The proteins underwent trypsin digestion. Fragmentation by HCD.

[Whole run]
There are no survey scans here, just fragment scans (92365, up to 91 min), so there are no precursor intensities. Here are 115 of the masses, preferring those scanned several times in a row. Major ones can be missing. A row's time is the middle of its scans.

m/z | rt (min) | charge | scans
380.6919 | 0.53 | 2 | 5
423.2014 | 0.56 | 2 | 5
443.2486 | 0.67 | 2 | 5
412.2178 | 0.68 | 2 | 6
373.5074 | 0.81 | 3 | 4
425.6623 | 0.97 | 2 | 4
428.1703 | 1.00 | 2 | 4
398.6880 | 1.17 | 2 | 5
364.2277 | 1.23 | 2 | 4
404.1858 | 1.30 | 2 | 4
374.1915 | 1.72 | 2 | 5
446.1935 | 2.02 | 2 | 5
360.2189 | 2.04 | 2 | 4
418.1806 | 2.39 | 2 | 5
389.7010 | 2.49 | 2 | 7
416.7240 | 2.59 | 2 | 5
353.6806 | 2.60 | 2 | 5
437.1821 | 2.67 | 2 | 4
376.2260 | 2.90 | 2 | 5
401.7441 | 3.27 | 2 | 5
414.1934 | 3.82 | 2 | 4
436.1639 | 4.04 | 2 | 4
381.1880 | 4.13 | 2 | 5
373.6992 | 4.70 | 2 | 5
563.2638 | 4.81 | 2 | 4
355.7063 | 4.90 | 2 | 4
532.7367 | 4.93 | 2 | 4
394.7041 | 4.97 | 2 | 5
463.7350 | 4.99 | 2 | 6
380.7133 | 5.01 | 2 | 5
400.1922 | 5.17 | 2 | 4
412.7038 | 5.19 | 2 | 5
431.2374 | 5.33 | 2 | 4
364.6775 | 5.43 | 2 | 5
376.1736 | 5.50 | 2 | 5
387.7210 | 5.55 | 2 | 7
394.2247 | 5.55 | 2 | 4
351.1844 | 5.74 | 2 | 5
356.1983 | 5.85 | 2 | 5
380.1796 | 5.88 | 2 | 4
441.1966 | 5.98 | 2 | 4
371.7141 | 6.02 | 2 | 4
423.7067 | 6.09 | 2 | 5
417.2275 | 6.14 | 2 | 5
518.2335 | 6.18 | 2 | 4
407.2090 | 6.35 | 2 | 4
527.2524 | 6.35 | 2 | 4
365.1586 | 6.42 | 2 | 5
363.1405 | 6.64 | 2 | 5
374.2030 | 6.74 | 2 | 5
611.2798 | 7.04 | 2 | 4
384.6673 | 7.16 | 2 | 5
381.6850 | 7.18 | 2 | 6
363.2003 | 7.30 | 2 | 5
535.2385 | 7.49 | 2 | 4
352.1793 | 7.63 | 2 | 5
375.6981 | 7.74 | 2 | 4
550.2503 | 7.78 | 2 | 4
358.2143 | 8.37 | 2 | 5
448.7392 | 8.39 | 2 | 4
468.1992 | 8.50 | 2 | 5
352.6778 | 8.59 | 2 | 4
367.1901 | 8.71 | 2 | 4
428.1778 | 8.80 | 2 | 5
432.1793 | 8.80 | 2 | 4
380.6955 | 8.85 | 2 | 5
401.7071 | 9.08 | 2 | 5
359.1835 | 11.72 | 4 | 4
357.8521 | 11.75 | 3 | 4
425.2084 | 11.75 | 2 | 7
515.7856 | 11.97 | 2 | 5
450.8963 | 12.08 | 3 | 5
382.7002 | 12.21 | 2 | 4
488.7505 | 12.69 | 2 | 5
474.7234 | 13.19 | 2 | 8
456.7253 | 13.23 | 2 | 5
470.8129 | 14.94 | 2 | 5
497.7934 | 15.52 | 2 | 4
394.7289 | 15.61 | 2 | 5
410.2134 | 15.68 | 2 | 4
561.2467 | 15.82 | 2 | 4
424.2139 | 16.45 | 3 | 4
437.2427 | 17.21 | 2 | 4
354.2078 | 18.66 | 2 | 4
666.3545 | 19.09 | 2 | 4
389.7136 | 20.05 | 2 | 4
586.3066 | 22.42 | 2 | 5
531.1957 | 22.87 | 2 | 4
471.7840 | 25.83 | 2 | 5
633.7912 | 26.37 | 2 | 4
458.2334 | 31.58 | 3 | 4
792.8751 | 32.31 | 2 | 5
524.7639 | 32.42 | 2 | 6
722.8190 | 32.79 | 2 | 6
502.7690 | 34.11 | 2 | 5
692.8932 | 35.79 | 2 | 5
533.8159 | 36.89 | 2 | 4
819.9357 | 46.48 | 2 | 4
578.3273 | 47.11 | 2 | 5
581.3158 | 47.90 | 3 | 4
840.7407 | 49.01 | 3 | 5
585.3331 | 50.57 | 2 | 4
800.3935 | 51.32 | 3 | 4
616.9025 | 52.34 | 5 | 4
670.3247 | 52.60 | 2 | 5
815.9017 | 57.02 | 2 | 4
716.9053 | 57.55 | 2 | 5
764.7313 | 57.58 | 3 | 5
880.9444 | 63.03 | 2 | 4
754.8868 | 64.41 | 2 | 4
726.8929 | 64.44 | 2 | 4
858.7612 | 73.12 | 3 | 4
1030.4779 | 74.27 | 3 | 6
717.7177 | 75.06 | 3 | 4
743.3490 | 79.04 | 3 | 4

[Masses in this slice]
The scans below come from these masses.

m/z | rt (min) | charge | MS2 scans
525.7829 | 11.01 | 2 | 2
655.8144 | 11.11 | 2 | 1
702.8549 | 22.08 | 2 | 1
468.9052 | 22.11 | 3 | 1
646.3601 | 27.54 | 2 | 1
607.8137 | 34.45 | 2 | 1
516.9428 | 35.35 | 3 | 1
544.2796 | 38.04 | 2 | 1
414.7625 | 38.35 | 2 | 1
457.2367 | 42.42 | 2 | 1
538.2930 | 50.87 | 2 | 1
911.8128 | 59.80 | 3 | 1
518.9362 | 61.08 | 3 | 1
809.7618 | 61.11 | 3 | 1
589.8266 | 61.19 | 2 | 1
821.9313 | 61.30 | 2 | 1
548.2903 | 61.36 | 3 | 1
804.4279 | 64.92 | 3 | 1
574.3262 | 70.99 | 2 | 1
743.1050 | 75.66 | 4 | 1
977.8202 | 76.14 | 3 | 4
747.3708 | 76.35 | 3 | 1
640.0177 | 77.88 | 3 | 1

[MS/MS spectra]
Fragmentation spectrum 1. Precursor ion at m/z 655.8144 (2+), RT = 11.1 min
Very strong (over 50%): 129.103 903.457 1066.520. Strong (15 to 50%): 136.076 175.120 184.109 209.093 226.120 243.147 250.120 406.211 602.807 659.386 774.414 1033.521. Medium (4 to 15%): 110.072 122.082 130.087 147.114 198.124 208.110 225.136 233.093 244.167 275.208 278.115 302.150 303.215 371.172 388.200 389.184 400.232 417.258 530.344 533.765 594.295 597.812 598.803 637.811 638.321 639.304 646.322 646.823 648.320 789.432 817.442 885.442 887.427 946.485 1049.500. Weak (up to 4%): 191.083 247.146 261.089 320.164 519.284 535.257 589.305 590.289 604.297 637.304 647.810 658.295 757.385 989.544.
Best hit: NYSEGLQEDKK 0.99
Ions assigned: 147.114 = y1, 275.208 = y2, 519.284 = y4, 817.442 = y7, 946.485 = y8, 1033.521 = y9, 598.803 = y10++, 278.115 = b2, 129.103 = y1-H2O, 130.087 = y1-NH3, 590.289 = y10-NH3++, 261.089 = b2-NH3, 250.120 = a2, 136.076 = Y immonium

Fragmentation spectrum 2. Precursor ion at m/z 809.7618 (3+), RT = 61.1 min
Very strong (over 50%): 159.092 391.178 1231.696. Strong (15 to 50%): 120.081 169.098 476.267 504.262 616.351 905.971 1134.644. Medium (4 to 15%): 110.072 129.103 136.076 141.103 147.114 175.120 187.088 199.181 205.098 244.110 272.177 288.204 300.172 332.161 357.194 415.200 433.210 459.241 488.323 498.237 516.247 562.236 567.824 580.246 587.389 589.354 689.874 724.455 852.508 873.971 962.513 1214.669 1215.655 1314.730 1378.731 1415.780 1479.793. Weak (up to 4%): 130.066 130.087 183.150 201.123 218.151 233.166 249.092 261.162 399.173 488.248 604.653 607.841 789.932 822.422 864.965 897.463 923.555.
Best hit: FGWIIPAYTM(ox)PPNAQHVTVLR 0.99
Ions assigned: 175.120 = y1, 288.204 = y2, 488.323 = y4, 587.389 = y5, 724.455 = y6, 852.508 = y7, 923.555 = y8, 1134.644 = y10, 567.824 = y10++, 1231.696 = y11, 616.351 = y11++, 1378.731 = y12, 689.874 = y12++, 1479.793 = y13, 905.971 = y16++, 962.513 = y17++, 205.098 = b2, 391.178 = b3, 504.262 = b4, 1214.669 = y11-NH3, 607.841 = y11-NH3++, 1314.730 = y12-CH4SO, 1415.780 = y13-CH4SO, 873.971 = y16-CH4SO++, 897.463 = y16-NH3++, 187.088 = b2-H2O, 476.267 = a4, 141.103 = int. PA-CO, 169.098 = int. PA, 201.123 = int. VT, 244.110 = int. GW, 249.092 = int. TM(ox), 272.177 = int. WI-CO, 300.172 = int. WI, 332.161 = int. PAY, 357.194 = int. GWI, 433.210 = int. PAYT, 580.246 = int. PAYTM(ox), 110.072 = H immonium, 120.081 = F immonium, 136.076 = Y immonium, 159.092 = W immonium

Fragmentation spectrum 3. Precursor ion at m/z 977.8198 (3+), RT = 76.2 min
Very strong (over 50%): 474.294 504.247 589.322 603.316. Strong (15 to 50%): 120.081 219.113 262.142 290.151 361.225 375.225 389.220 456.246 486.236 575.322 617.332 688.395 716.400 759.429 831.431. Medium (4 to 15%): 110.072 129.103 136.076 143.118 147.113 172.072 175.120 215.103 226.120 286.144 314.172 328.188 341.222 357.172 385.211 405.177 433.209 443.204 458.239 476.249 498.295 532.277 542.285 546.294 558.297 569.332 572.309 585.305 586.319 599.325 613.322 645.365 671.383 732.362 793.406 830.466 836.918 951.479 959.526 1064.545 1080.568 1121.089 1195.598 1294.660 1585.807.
Best hit: NGNEYLINLIDSPGHVDFSSEVTAALR 0.90
Ions assigned: 175.120 = y1, 759.429 = y7, 1080.568 = y10, 1195.598 = y11, 1294.660 = y12, 1585.807 = y15, 793.406 = y15++, 836.918 = y16++, 1064.545 = y20++, 1121.089 = y21++, 172.072 = b2, 532.277 = y10-NH3++, 110.072 = H immonium, 120.081 = F immonium, 136.076 = Y immonium

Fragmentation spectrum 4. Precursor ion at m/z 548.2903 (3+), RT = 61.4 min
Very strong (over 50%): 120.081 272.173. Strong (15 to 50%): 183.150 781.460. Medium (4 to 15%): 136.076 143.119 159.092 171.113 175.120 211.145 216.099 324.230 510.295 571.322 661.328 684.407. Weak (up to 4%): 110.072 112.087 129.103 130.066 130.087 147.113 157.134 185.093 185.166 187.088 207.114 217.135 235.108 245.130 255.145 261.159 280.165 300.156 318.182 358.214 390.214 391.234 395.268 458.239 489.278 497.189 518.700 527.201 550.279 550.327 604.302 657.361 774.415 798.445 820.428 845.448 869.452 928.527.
Best hit: TNVPSIWAIGDVTNR 0.90
Ions assigned: 175.120 = y1, 390.214 = y3, 489.278 = y4, 604.302 = y5, 661.328 = y6, 774.415 = y7, 845.448 = y8, 216.099 = b2, 869.452 = b8, 112.087 = R-NH3 immonium, 159.092 = W immonium

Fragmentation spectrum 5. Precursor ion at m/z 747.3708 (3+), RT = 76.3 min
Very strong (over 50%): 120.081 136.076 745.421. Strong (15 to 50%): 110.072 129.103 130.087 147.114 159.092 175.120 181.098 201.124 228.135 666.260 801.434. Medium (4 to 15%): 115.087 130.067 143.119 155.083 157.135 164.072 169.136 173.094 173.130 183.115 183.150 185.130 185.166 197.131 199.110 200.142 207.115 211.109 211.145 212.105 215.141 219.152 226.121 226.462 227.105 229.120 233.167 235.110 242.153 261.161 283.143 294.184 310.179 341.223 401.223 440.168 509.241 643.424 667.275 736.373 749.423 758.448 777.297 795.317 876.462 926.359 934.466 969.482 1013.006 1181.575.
Best hit: PLADLMQEANQEVPEWLTR 0.25
Ions assigned: 175.120 = y1, 801.434 = y6, 401.223 = y6++, 736.373 = y12++, 211.145 = b2, 969.482 = b9, 183.150 = a2, 159.092 = W immonium

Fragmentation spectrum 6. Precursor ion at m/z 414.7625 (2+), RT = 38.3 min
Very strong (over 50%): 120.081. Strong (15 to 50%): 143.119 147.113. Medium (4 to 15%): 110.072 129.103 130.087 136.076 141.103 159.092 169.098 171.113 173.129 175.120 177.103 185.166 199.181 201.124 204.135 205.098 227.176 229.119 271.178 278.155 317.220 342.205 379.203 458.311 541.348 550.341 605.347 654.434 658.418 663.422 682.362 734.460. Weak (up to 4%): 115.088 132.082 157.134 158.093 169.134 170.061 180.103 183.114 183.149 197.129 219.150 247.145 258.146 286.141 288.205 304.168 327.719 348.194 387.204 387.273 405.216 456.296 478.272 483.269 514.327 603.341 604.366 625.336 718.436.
Best hit: AVDLILGK 0.70
Ions assigned: 147.113 = y1, 204.135 = y2, 317.220 = y3, 658.418 = y6, 171.113 = b2, 286.141 = b3, 129.103 = y1-H2O, 130.087 = y1-NH3, 143.119 = a2, 258.146 = a3

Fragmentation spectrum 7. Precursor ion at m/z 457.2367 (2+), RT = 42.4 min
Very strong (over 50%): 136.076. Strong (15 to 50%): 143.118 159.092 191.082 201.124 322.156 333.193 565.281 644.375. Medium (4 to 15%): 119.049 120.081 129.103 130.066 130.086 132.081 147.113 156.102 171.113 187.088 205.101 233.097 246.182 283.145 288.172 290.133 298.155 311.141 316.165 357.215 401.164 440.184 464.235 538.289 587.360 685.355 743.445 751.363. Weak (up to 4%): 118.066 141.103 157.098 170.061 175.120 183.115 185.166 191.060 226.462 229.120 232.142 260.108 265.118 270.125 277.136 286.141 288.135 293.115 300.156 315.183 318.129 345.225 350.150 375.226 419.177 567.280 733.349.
Best hit: DIFYEVK 0.95
Ions assigned: 147.113 = y1, 246.182 = y2, 375.226 = y3, 538.289 = y4, 685.355 = y5, 229.120 = b2, 129.103 = y1-H2O, 130.086 = y1-NH3, 357.215 = y3-H2O, 201.124 = a2, 440.184 = int. FYE, 120.081 = F immonium, 136.076 = Y immonium

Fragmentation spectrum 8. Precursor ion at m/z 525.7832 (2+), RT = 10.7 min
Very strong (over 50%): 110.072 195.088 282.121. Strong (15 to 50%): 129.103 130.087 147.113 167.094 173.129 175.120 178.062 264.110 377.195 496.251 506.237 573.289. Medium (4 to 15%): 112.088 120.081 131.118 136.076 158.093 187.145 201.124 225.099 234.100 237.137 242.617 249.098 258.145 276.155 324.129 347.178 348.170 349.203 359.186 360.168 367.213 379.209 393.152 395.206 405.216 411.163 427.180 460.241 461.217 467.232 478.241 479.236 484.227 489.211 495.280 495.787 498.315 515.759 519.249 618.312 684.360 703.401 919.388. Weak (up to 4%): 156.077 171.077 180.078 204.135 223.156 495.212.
Best hit: LQHVPEAEK 0.98
Ions assigned: 147.113 = y1, 276.155 = y2, 573.289 = y5, 405.216 = y7++, 379.209 = b3, 129.103 = y1-H2O, 130.087 = y1-NH3, 258.145 = y2-H2O, 460.241 = y8-H2O++, 110.072 = H immonium

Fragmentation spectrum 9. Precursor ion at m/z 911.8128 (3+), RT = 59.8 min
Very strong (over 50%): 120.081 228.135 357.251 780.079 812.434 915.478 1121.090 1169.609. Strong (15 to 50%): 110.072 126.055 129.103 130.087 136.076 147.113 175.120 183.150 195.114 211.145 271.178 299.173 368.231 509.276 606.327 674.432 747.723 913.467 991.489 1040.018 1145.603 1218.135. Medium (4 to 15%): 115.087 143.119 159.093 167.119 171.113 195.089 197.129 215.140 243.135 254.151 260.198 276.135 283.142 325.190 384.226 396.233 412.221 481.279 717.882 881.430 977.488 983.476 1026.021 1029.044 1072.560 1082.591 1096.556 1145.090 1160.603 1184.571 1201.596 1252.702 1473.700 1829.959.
Best hit: IGGAPPPSGGLPGTLNSDEARDFGLPLK 0.90
Ions assigned: 147.113 = y1, 260.198 = y2, 357.251 = y3, 674.432 = y6, 1829.959 = y17, 915.478 = y17++, 1029.044 = y20++, 1072.560 = y21++, 1121.090 = y22++, 1169.609 = y23++, 1218.135 = y24++, 171.113 = b2, 228.135 = b3, 299.173 = b4, 129.103 = y1-H2O, 130.087 = y1-NH3, 1160.603 = y23-H2O++, 143.119 = a2, 271.178 = a4, 283.142 = int. GGAP, 325.190 = int. GGLP, 412.221 = int. PSGGL, 509.276 = int. PPSGGL, 120.081 = F immonium

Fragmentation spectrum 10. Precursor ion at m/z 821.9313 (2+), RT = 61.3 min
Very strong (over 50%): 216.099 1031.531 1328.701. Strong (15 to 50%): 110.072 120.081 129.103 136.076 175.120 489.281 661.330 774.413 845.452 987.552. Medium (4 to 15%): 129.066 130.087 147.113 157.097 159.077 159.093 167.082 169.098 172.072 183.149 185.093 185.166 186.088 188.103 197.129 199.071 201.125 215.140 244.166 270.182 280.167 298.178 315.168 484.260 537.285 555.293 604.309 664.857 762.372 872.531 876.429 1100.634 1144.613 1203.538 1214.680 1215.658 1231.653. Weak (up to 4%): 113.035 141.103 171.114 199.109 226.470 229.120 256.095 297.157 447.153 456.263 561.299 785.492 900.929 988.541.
Same neutral mass as scan 4, in a different charge state and at about the same time. The peaks in common include that scan's b2, y1, y4, y5, y6, y7 and y8.
Best hit: TNVPSIWAIGDVTNR 0.99
Ions assigned: 175.120 = y1, 489.281 = y4, 604.309 = y5, 661.330 = y6, 774.413 = y7, 845.452 = y8, 1031.531 = y9, 1144.613 = y10, 1231.653 = y11, 1328.701 = y12, 664.857 = y12++, 216.099 = b2, 315.168 = b3, 199.071 = b2-NH3, 297.157 = b3-H2O, 188.103 = a2, 157.097 = int. PS-CO, 167.082 = int. PS-H2O, 171.114 = int. IG, 185.093 = int. PS, 197.129 = int. VP, 201.125 = int. SI, 280.167 = int. PSI-H2O, 298.178 = int. PSI, 484.260 = int. PSIW, 555.293 = int. PSIWA, 159.093 = W immonium

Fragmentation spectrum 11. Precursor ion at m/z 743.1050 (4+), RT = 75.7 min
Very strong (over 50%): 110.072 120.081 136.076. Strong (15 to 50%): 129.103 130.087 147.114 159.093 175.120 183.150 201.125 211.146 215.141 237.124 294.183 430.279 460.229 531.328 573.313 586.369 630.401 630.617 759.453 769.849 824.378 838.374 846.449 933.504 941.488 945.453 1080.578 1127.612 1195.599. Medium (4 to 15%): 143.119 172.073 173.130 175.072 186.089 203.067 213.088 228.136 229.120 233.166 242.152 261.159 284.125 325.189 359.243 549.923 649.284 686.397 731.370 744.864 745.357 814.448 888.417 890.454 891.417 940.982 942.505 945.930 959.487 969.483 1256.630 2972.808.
Best hit: NGNEYLINLIDSPGHVDFSSEVTAALR, carrying a potassium ion in place of a proton (+37.956 Da) at an undetermined site 0.40
Ions assigned: 175.120 = y1, 359.243 = y3, 430.279 = y4, 531.328 = y5, 630.401 = y6, 759.453 = y7, 933.504 = y9, 1080.578 = y10, 1195.599 = y11, 172.073 = b2, 838.374 = b15++, 110.072 = H immonium, 120.081 = F immonium, 136.076 = Y immonium

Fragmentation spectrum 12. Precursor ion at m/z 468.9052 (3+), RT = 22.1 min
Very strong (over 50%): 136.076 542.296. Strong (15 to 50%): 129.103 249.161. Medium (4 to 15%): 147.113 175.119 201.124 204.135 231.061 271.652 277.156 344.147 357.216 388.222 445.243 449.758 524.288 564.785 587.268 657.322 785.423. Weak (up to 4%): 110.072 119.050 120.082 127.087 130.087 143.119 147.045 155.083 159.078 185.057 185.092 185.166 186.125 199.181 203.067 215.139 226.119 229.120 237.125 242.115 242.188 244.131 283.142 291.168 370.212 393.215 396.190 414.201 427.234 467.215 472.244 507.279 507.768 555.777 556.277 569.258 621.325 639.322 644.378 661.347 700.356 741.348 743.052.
Best hit: YIDDLKDPGPSGK 0.99
Ions assigned: 147.113 = y1, 204.135 = y2, 291.168 = y3, 388.222 = y4, 445.243 = y5, 542.296 = y6, 271.652 = y6++, 657.322 = y7, 785.423 = y8, 393.215 = y8++, 449.758 = y9++, 564.785 = y11++, 621.325 = y12++, 277.156 = b2, 129.103 = y1-H2O, 130.087 = y1-NH3, 186.125 = y2-H2O, 370.212 = y4-H2O, 427.234 = y5-H2O, 524.288 = y6-H2O, 555.777 = y11-H2O++, 249.161 = a2, 127.087 = int. PG-CO, 155.083 = int. PG, 185.092 = int. PS, 201.124 = int. ID-CO, 203.067 = int. DD-CO, 229.120 = int. ID, 231.061 = int. DD, 242.115 = int. GPS, 242.188 = int. LK, 244.131 = int. KD, 344.147 = int. IDD, 357.216 = int. DLK, 396.190 = int. PGPSG, 472.244 = int. DDLK, 136.076 = Y immonium, 556.277 = y11-H2O++ M+1

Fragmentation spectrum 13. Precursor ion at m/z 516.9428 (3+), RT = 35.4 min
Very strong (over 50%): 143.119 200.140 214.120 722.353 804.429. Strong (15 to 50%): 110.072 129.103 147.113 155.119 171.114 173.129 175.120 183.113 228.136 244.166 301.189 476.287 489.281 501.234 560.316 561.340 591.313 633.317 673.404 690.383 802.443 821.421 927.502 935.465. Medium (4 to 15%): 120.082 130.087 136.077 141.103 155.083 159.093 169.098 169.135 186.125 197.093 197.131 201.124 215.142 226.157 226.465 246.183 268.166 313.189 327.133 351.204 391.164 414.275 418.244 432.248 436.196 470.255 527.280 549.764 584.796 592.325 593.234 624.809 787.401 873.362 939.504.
Best hit: GLLPDNHELAATAAR 0.99
Ions assigned: 175.120 = y1, 418.244 = y4, 489.281 = y5, 560.316 = y6, 673.404 = y7, 802.443 = y8, 939.504 = y9, 470.255 = y9++, 527.280 = y10++, 584.796 = y11++, 633.317 = y12++, 171.114 = b2, 624.809 = y12-NH3++, 143.119 = a2, 327.133 = int. PDN, 593.234 = int. PDNHE, 110.072 = H immonium
Further peaks fit a co-eluting peptide: NINEFLGPK [z=2] - 147.113 = y1, 228.136 = b2, 244.166 = y2, 301.189 = y3, 414.275 = y4, 561.340 = y5, 690.383 = y6, 804.429 = y7

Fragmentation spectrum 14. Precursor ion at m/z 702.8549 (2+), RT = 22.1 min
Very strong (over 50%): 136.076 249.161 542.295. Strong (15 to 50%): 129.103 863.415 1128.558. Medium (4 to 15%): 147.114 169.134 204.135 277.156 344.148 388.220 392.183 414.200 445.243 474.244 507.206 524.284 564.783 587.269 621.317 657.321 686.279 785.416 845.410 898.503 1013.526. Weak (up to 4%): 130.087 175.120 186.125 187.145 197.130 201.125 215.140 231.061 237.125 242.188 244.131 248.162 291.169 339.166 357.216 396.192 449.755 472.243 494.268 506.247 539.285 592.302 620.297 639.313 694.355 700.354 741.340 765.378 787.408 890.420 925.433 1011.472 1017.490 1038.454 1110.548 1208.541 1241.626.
The same neutral mass as scan 12, in a different charge state and at about the same time. The peaks in common include scan 12's y4, y5, y6, y7, y8, y9++, y11++ and y12++.
Best hit: YIDDLKDPGPSGK 0.99
Ions assigned: 147.114 = y1, 204.135 = y2, 291.169 = y3, 388.220 = y4, 445.243 = y5, 542.295 = y6, 657.321 = y7, 785.416 = y8, 898.503 = y9, 449.755 = y9++, 1013.526 = y10, 1128.558 = y11, 564.783 = y11++, 1241.626 = y12, 621.317 = y12++, 277.156 = b2, 392.183 = b3, 507.206 = b4, 620.297 = b5, 863.415 = b7, 1017.490 = b9, 129.103 = y1-H2O, 130.087 = y1-NH3, 186.125 = y2-H2O, 524.284 = y6-H2O, 639.313 = y7-H2O, 1110.548 = y11-H2O, 845.410 = b7-H2O, 249.161 = a2, 592.302 = a5, 231.061 = int. DD, 242.188 = int. LK, 244.131 = int. KD, 339.166 = int. PGPS, 344.148 = int. IDD, 357.216 = int. DLK, 396.192 = int. PGPSG, 472.243 = int. DDLK, 136.076 = Y immonium

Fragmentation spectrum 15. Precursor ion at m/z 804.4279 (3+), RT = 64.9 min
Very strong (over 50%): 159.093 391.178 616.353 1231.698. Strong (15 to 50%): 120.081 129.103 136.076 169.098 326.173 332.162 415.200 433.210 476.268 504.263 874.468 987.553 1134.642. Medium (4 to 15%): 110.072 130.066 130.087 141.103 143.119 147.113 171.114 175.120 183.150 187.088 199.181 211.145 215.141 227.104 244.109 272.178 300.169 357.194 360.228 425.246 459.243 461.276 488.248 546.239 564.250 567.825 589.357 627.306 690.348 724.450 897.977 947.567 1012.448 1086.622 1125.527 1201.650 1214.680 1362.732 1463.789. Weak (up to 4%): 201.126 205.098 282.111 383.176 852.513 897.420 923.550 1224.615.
Compared with scan 2, this peptide measures about 16.00 Da lighter. The peaks in common include scan 2's y1, y6, y7, y8, y10, y10++, y11 and y11++. Shifted by that mass, divided by the ion's charge: scan 2's y12 to 1362.732, y13 to 1463.789, y16++ to 897.977.
Best hit: FGWIIPAYTMPPNAQHVTVLR 0.99
Ions assigned: 175.120 = y1, 724.450 = y6, 852.513 = y7, 923.550 = y8, 1134.642 = y10, 567.825 = y10++, 1231.698 = y11, 616.353 = y11++, 1362.732 = y12, 1463.789 = y13, 897.977 = y16++, 205.098 = b2, 391.178 = b3, 504.263 = b4, 1214.680 = y11-NH3, 187.088 = b2-H2O, 476.268 = a4, 141.103 = int. PA-CO, 169.098 = int. PA, 183.150 = int. IP-CO, 201.126 = int. VT, 211.145 = int. IP, 244.109 = int. GW, 332.162 = int. PAY, 357.194 = int. GWI, 433.210 = int. PAYT, 564.250 = int. PAYTM, 110.072 = H immonium, 120.081 = F immonium, 136.076 = Y immonium, 159.093 = W immonium

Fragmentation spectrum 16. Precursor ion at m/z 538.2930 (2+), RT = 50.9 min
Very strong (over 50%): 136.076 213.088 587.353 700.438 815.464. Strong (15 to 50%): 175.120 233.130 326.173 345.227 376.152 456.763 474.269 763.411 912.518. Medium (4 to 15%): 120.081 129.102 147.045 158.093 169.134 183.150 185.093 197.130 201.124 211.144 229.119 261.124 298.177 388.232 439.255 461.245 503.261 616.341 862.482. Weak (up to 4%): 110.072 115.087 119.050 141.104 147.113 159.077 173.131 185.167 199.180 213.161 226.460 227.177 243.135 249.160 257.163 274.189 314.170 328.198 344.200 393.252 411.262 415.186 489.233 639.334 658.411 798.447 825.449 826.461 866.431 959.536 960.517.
Best hit: YPDILEAVR 0.99
Ions assigned: 175.120 = y1, 274.189 = y2, 345.227 = y3, 474.269 = y4, 587.353 = y5, 700.438 = y6, 815.464 = y7, 912.518 = y8, 456.763 = y8++, 261.124 = b2, 376.152 = b3, 489.233 = b4, 158.093 = y1-NH3, 257.163 = y2-NH3, 328.198 = y3-NH3, 233.130 = a2, 461.245 = a4, 185.093 = int. PD-CO, 199.180 = int. IL-CO, 201.124 = int. DI-CO, 213.088 = int. PD, 227.177 = int. IL, 229.119 = int. DI, 243.135 = int. LE, 314.170 = int. LEA, 326.173 = int. PDI, 439.255 = int. PDIL, 639.334 = int. PDILEA, 136.076 = Y immonium

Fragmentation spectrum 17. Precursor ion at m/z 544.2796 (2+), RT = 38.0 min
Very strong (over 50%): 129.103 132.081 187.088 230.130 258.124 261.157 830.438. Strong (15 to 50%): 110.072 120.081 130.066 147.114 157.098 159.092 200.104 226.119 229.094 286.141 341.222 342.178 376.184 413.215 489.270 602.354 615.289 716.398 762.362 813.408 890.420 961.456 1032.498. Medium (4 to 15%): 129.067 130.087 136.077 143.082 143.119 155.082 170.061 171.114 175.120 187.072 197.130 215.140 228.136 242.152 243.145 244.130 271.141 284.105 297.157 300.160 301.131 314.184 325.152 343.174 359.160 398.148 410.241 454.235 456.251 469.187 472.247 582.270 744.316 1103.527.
Best hit: AWNNLLDNK 0.99
Ions assigned: 147.114 = y1, 261.157 = y2, 376.184 = y3, 489.270 = y4, 602.354 = y5, 716.398 = y6, 830.438 = y7, 258.124 = b2, 129.103 = y1-H2O, 130.087 = y1-NH3, 243.145 = y2-H2O, 244.130 = y2-NH3, 359.160 = y3-NH3, 472.247 = y4-NH3, 813.408 = y7-NH3, 469.187 = b4-NH3, 582.270 = b5-NH3, 230.130 = a2, 341.222 = int. NLL, 342.178 = int. NNL, 159.092 = W immonium
Further peaks fit a co-eluting peptide: VGELGAAAAGAFAMHEK [z=3] - 157.098 = b2, 286.141 = b3, 413.215 = y3, 456.251 = b5, 762.362 = y6, 890.420 = y8, 961.456 = y9, 1032.498 = y10

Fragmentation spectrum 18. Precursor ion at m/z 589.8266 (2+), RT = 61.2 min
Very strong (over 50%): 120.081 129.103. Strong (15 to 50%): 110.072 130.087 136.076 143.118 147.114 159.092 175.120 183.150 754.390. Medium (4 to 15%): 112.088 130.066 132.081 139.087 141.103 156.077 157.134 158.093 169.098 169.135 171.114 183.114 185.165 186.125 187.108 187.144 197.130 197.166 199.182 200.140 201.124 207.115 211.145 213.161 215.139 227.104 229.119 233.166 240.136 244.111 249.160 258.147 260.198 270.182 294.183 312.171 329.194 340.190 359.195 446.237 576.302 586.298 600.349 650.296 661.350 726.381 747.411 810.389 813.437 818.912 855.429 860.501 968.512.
Best hit: IPIEVEGFFK 0.98
Ions assigned: 147.114 = y1, 294.183 = y2, 726.381 = y6, 855.429 = y7, 968.512 = y8, 211.145 = b2, 129.103 = y1-H2O, 130.087 = y1-NH3, 183.150 = a2, 340.190 = int. PIE, 120.081 = F immonium

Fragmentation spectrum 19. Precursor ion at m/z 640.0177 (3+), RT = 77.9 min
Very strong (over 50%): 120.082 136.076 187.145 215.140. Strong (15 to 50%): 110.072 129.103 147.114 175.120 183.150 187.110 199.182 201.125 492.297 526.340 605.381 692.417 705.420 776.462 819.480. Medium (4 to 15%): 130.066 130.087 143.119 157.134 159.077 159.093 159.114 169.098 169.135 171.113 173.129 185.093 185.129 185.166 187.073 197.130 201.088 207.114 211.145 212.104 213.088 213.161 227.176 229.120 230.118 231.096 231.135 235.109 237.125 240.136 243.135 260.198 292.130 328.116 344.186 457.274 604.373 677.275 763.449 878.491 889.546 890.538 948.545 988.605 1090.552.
Best hit: LITELIGSPDDASLGFLR as its M+1 isotope 0.45 or IITELIGSPDDASLGFLR as its M+1 isotope 0.45
Ions assigned, taking the likeliest candidate: 175.120 = y1, 492.297 = y4, 605.381 = y5, 692.417 = y6, 763.449 = y7, 878.491 = y8, 1090.552 = y10, 227.176 = b2, 457.274 = b4, 199.182 = a2, 328.116 = int. PDD, 344.186 = int. ITE, 120.082 = F immonium

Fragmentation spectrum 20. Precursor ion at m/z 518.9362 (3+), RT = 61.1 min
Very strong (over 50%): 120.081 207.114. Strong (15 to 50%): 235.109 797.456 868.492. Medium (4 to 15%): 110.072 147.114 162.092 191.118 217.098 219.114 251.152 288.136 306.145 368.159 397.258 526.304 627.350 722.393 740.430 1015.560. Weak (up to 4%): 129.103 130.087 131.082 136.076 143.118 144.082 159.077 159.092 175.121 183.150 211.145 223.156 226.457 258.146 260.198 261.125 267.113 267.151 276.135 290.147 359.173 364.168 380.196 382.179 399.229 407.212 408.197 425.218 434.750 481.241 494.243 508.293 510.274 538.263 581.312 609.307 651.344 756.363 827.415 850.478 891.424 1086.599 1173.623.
Best hit: SFFSAFAGLTEHIK 0.99
Ions assigned: 147.114 = y1, 260.198 = y2, 397.258 = y3, 526.304 = y4, 627.350 = y5, 740.430 = y6, 797.456 = y7, 399.229 = y7++, 868.492 = y8, 434.750 = y8++, 1015.560 = y9, 1086.599 = y10, 1173.623 = y11, 235.109 = b2, 382.179 = b3, 129.103 = y1-H2O, 130.087 = y1-NH3, 508.293 = y4-H2O, 850.478 = y8-H2O, 217.098 = b2-H2O, 364.168 = b3-H2O, 207.114 = a2, 131.082 = int. SA-CO, 159.077 = int. SA, 191.118 = int. AF-CO, 219.114 = int. AF, 223.156 = int. HI-CO, 251.152 = int. HI, 267.113 = int. EH, 276.135 = int. FAG, 288.136 = int. FSA-H2O, 306.145 = int. FSA, 368.159 = int. TEH, 380.196 = int. EHI, 481.241 = int. LTEH, 110.072 = H immonium, 120.081 = F immonium

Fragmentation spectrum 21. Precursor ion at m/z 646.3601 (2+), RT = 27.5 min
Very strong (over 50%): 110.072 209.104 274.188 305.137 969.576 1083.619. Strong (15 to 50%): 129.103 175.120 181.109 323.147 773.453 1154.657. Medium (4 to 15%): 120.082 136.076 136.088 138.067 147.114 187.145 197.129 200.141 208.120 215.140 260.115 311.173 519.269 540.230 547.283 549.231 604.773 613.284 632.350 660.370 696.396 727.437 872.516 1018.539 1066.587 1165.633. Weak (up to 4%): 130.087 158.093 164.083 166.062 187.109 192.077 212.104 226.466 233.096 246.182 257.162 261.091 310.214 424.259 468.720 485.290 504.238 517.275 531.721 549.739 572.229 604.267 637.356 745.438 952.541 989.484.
Best hit: HANPVLLSADVR 0.99
Ions assigned: 175.120 = y1, 274.188 = y2, 547.283 = y5, 660.370 = y6, 773.453 = y7, 872.516 = y8, 969.576 = y9, 485.290 = y9++, 1083.619 = y10, 1154.657 = y11, 209.104 = b2, 323.147 = b3, 519.269 = b5, 632.350 = b6, 745.438 = b7, 1018.539 = b10, 158.093 = y1-NH3, 257.162 = y2-NH3, 952.541 = y9-NH3, 1066.587 = y10-NH3, 305.137 = b3-H2O, 181.109 = a2, 637.356 = prec-H2O++, 197.129 = int. PV, 212.104 = int. NP, 310.214 = int. PVL, 311.173 = int. NPV, 424.259 = int. NPVL, 110.072 = H immonium

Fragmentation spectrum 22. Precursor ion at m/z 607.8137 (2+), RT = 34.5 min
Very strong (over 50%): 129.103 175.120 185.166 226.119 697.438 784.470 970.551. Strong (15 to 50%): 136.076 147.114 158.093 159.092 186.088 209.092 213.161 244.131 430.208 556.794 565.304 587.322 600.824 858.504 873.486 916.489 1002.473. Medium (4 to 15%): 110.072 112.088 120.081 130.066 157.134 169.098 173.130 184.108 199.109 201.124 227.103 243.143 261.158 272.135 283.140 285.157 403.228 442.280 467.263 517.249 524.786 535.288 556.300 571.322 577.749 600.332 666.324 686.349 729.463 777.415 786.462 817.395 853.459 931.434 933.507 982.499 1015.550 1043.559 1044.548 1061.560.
Best hit: VLANMDEPIGR 0.99
Ions assigned: 175.120 = y1, 442.280 = y4, 571.322 = y5, 686.349 = y6, 817.395 = y7, 931.434 = y8, 1002.473 = y9, 213.161 = b2, 158.093 = y1-NH3, 185.166 = a2, 112.088 = R-NH3 immonium

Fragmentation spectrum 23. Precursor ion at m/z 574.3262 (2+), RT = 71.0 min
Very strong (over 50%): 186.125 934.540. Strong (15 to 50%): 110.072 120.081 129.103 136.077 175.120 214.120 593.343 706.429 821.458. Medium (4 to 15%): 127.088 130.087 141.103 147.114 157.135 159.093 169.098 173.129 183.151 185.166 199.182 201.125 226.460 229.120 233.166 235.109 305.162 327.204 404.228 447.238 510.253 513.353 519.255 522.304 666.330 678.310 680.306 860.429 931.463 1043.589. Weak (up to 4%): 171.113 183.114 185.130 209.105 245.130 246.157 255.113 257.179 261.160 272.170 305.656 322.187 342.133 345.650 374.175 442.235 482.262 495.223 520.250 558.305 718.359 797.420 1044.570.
Best hit: NVLDIASIFR 0.99
Ions assigned: 175.120 = y1, 322.187 = y2, 522.304 = y4, 593.343 = y5, 706.429 = y6, 821.458 = y7, 934.540 = y8, 214.120 = b2, 327.204 = b3, 442.235 = b4, 305.162 = y2-NH3, 186.125 = a2, 157.135 = int. IA-CO, 173.129 = int. SI-CO, 183.114 = int. SI-H2O, 185.130 = int. IA, 201.125 = int. SI, 229.120 = int. LD, 233.166 = int. IF-CO, 261.160 = int. IF, 120.081 = F immonium

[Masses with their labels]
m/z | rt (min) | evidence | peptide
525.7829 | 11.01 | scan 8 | LQHVPEAEK
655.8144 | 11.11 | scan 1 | NYSEGLQEDKK
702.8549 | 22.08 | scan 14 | YIDDLKDPGPSGK
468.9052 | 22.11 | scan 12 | YIDDLKDPGPSGK
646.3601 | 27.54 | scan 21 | HANPVLLSADVR
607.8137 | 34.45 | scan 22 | VLANMDEPIGR
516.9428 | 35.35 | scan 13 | GLLPDNHELAATAAR
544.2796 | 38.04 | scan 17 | AWNNLLDNK
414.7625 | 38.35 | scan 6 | AVDLILGK (uncertain)
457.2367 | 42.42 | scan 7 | DIFYEVK
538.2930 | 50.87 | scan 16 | YPDILEAVR
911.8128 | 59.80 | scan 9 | IGGAPPPSGGLPGTLNSDEARDFGLPLK
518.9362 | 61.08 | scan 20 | SFFSAFAGLTEHIK
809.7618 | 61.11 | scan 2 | FGWIIPAYTM(ox)PPNAQHVTVLR
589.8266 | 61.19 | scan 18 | IPIEVEGFFK
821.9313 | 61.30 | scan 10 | TNVPSIWAIGDVTNR
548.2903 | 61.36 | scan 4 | TNVPSIWAIGDVTNR
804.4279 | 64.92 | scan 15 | FGWIIPAYTMPPNAQHVTVLR
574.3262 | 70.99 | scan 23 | NVLDIASIFR
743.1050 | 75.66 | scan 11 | NGNEYLINLIDSPGHVDFSSEVTAALR, carrying a potassium ion in place of a proton (+37.956 Da) at an undetermined site (only a guess)
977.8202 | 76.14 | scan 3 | NGNEYLINLIDSPGHVDFSSEVTAALR
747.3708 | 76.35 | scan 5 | PLADLMQEANQEVPEWLTR (only a guess)
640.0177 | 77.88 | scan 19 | LITELIGSPDDASLGFLR as its M+1 isotope (I or L uncertain)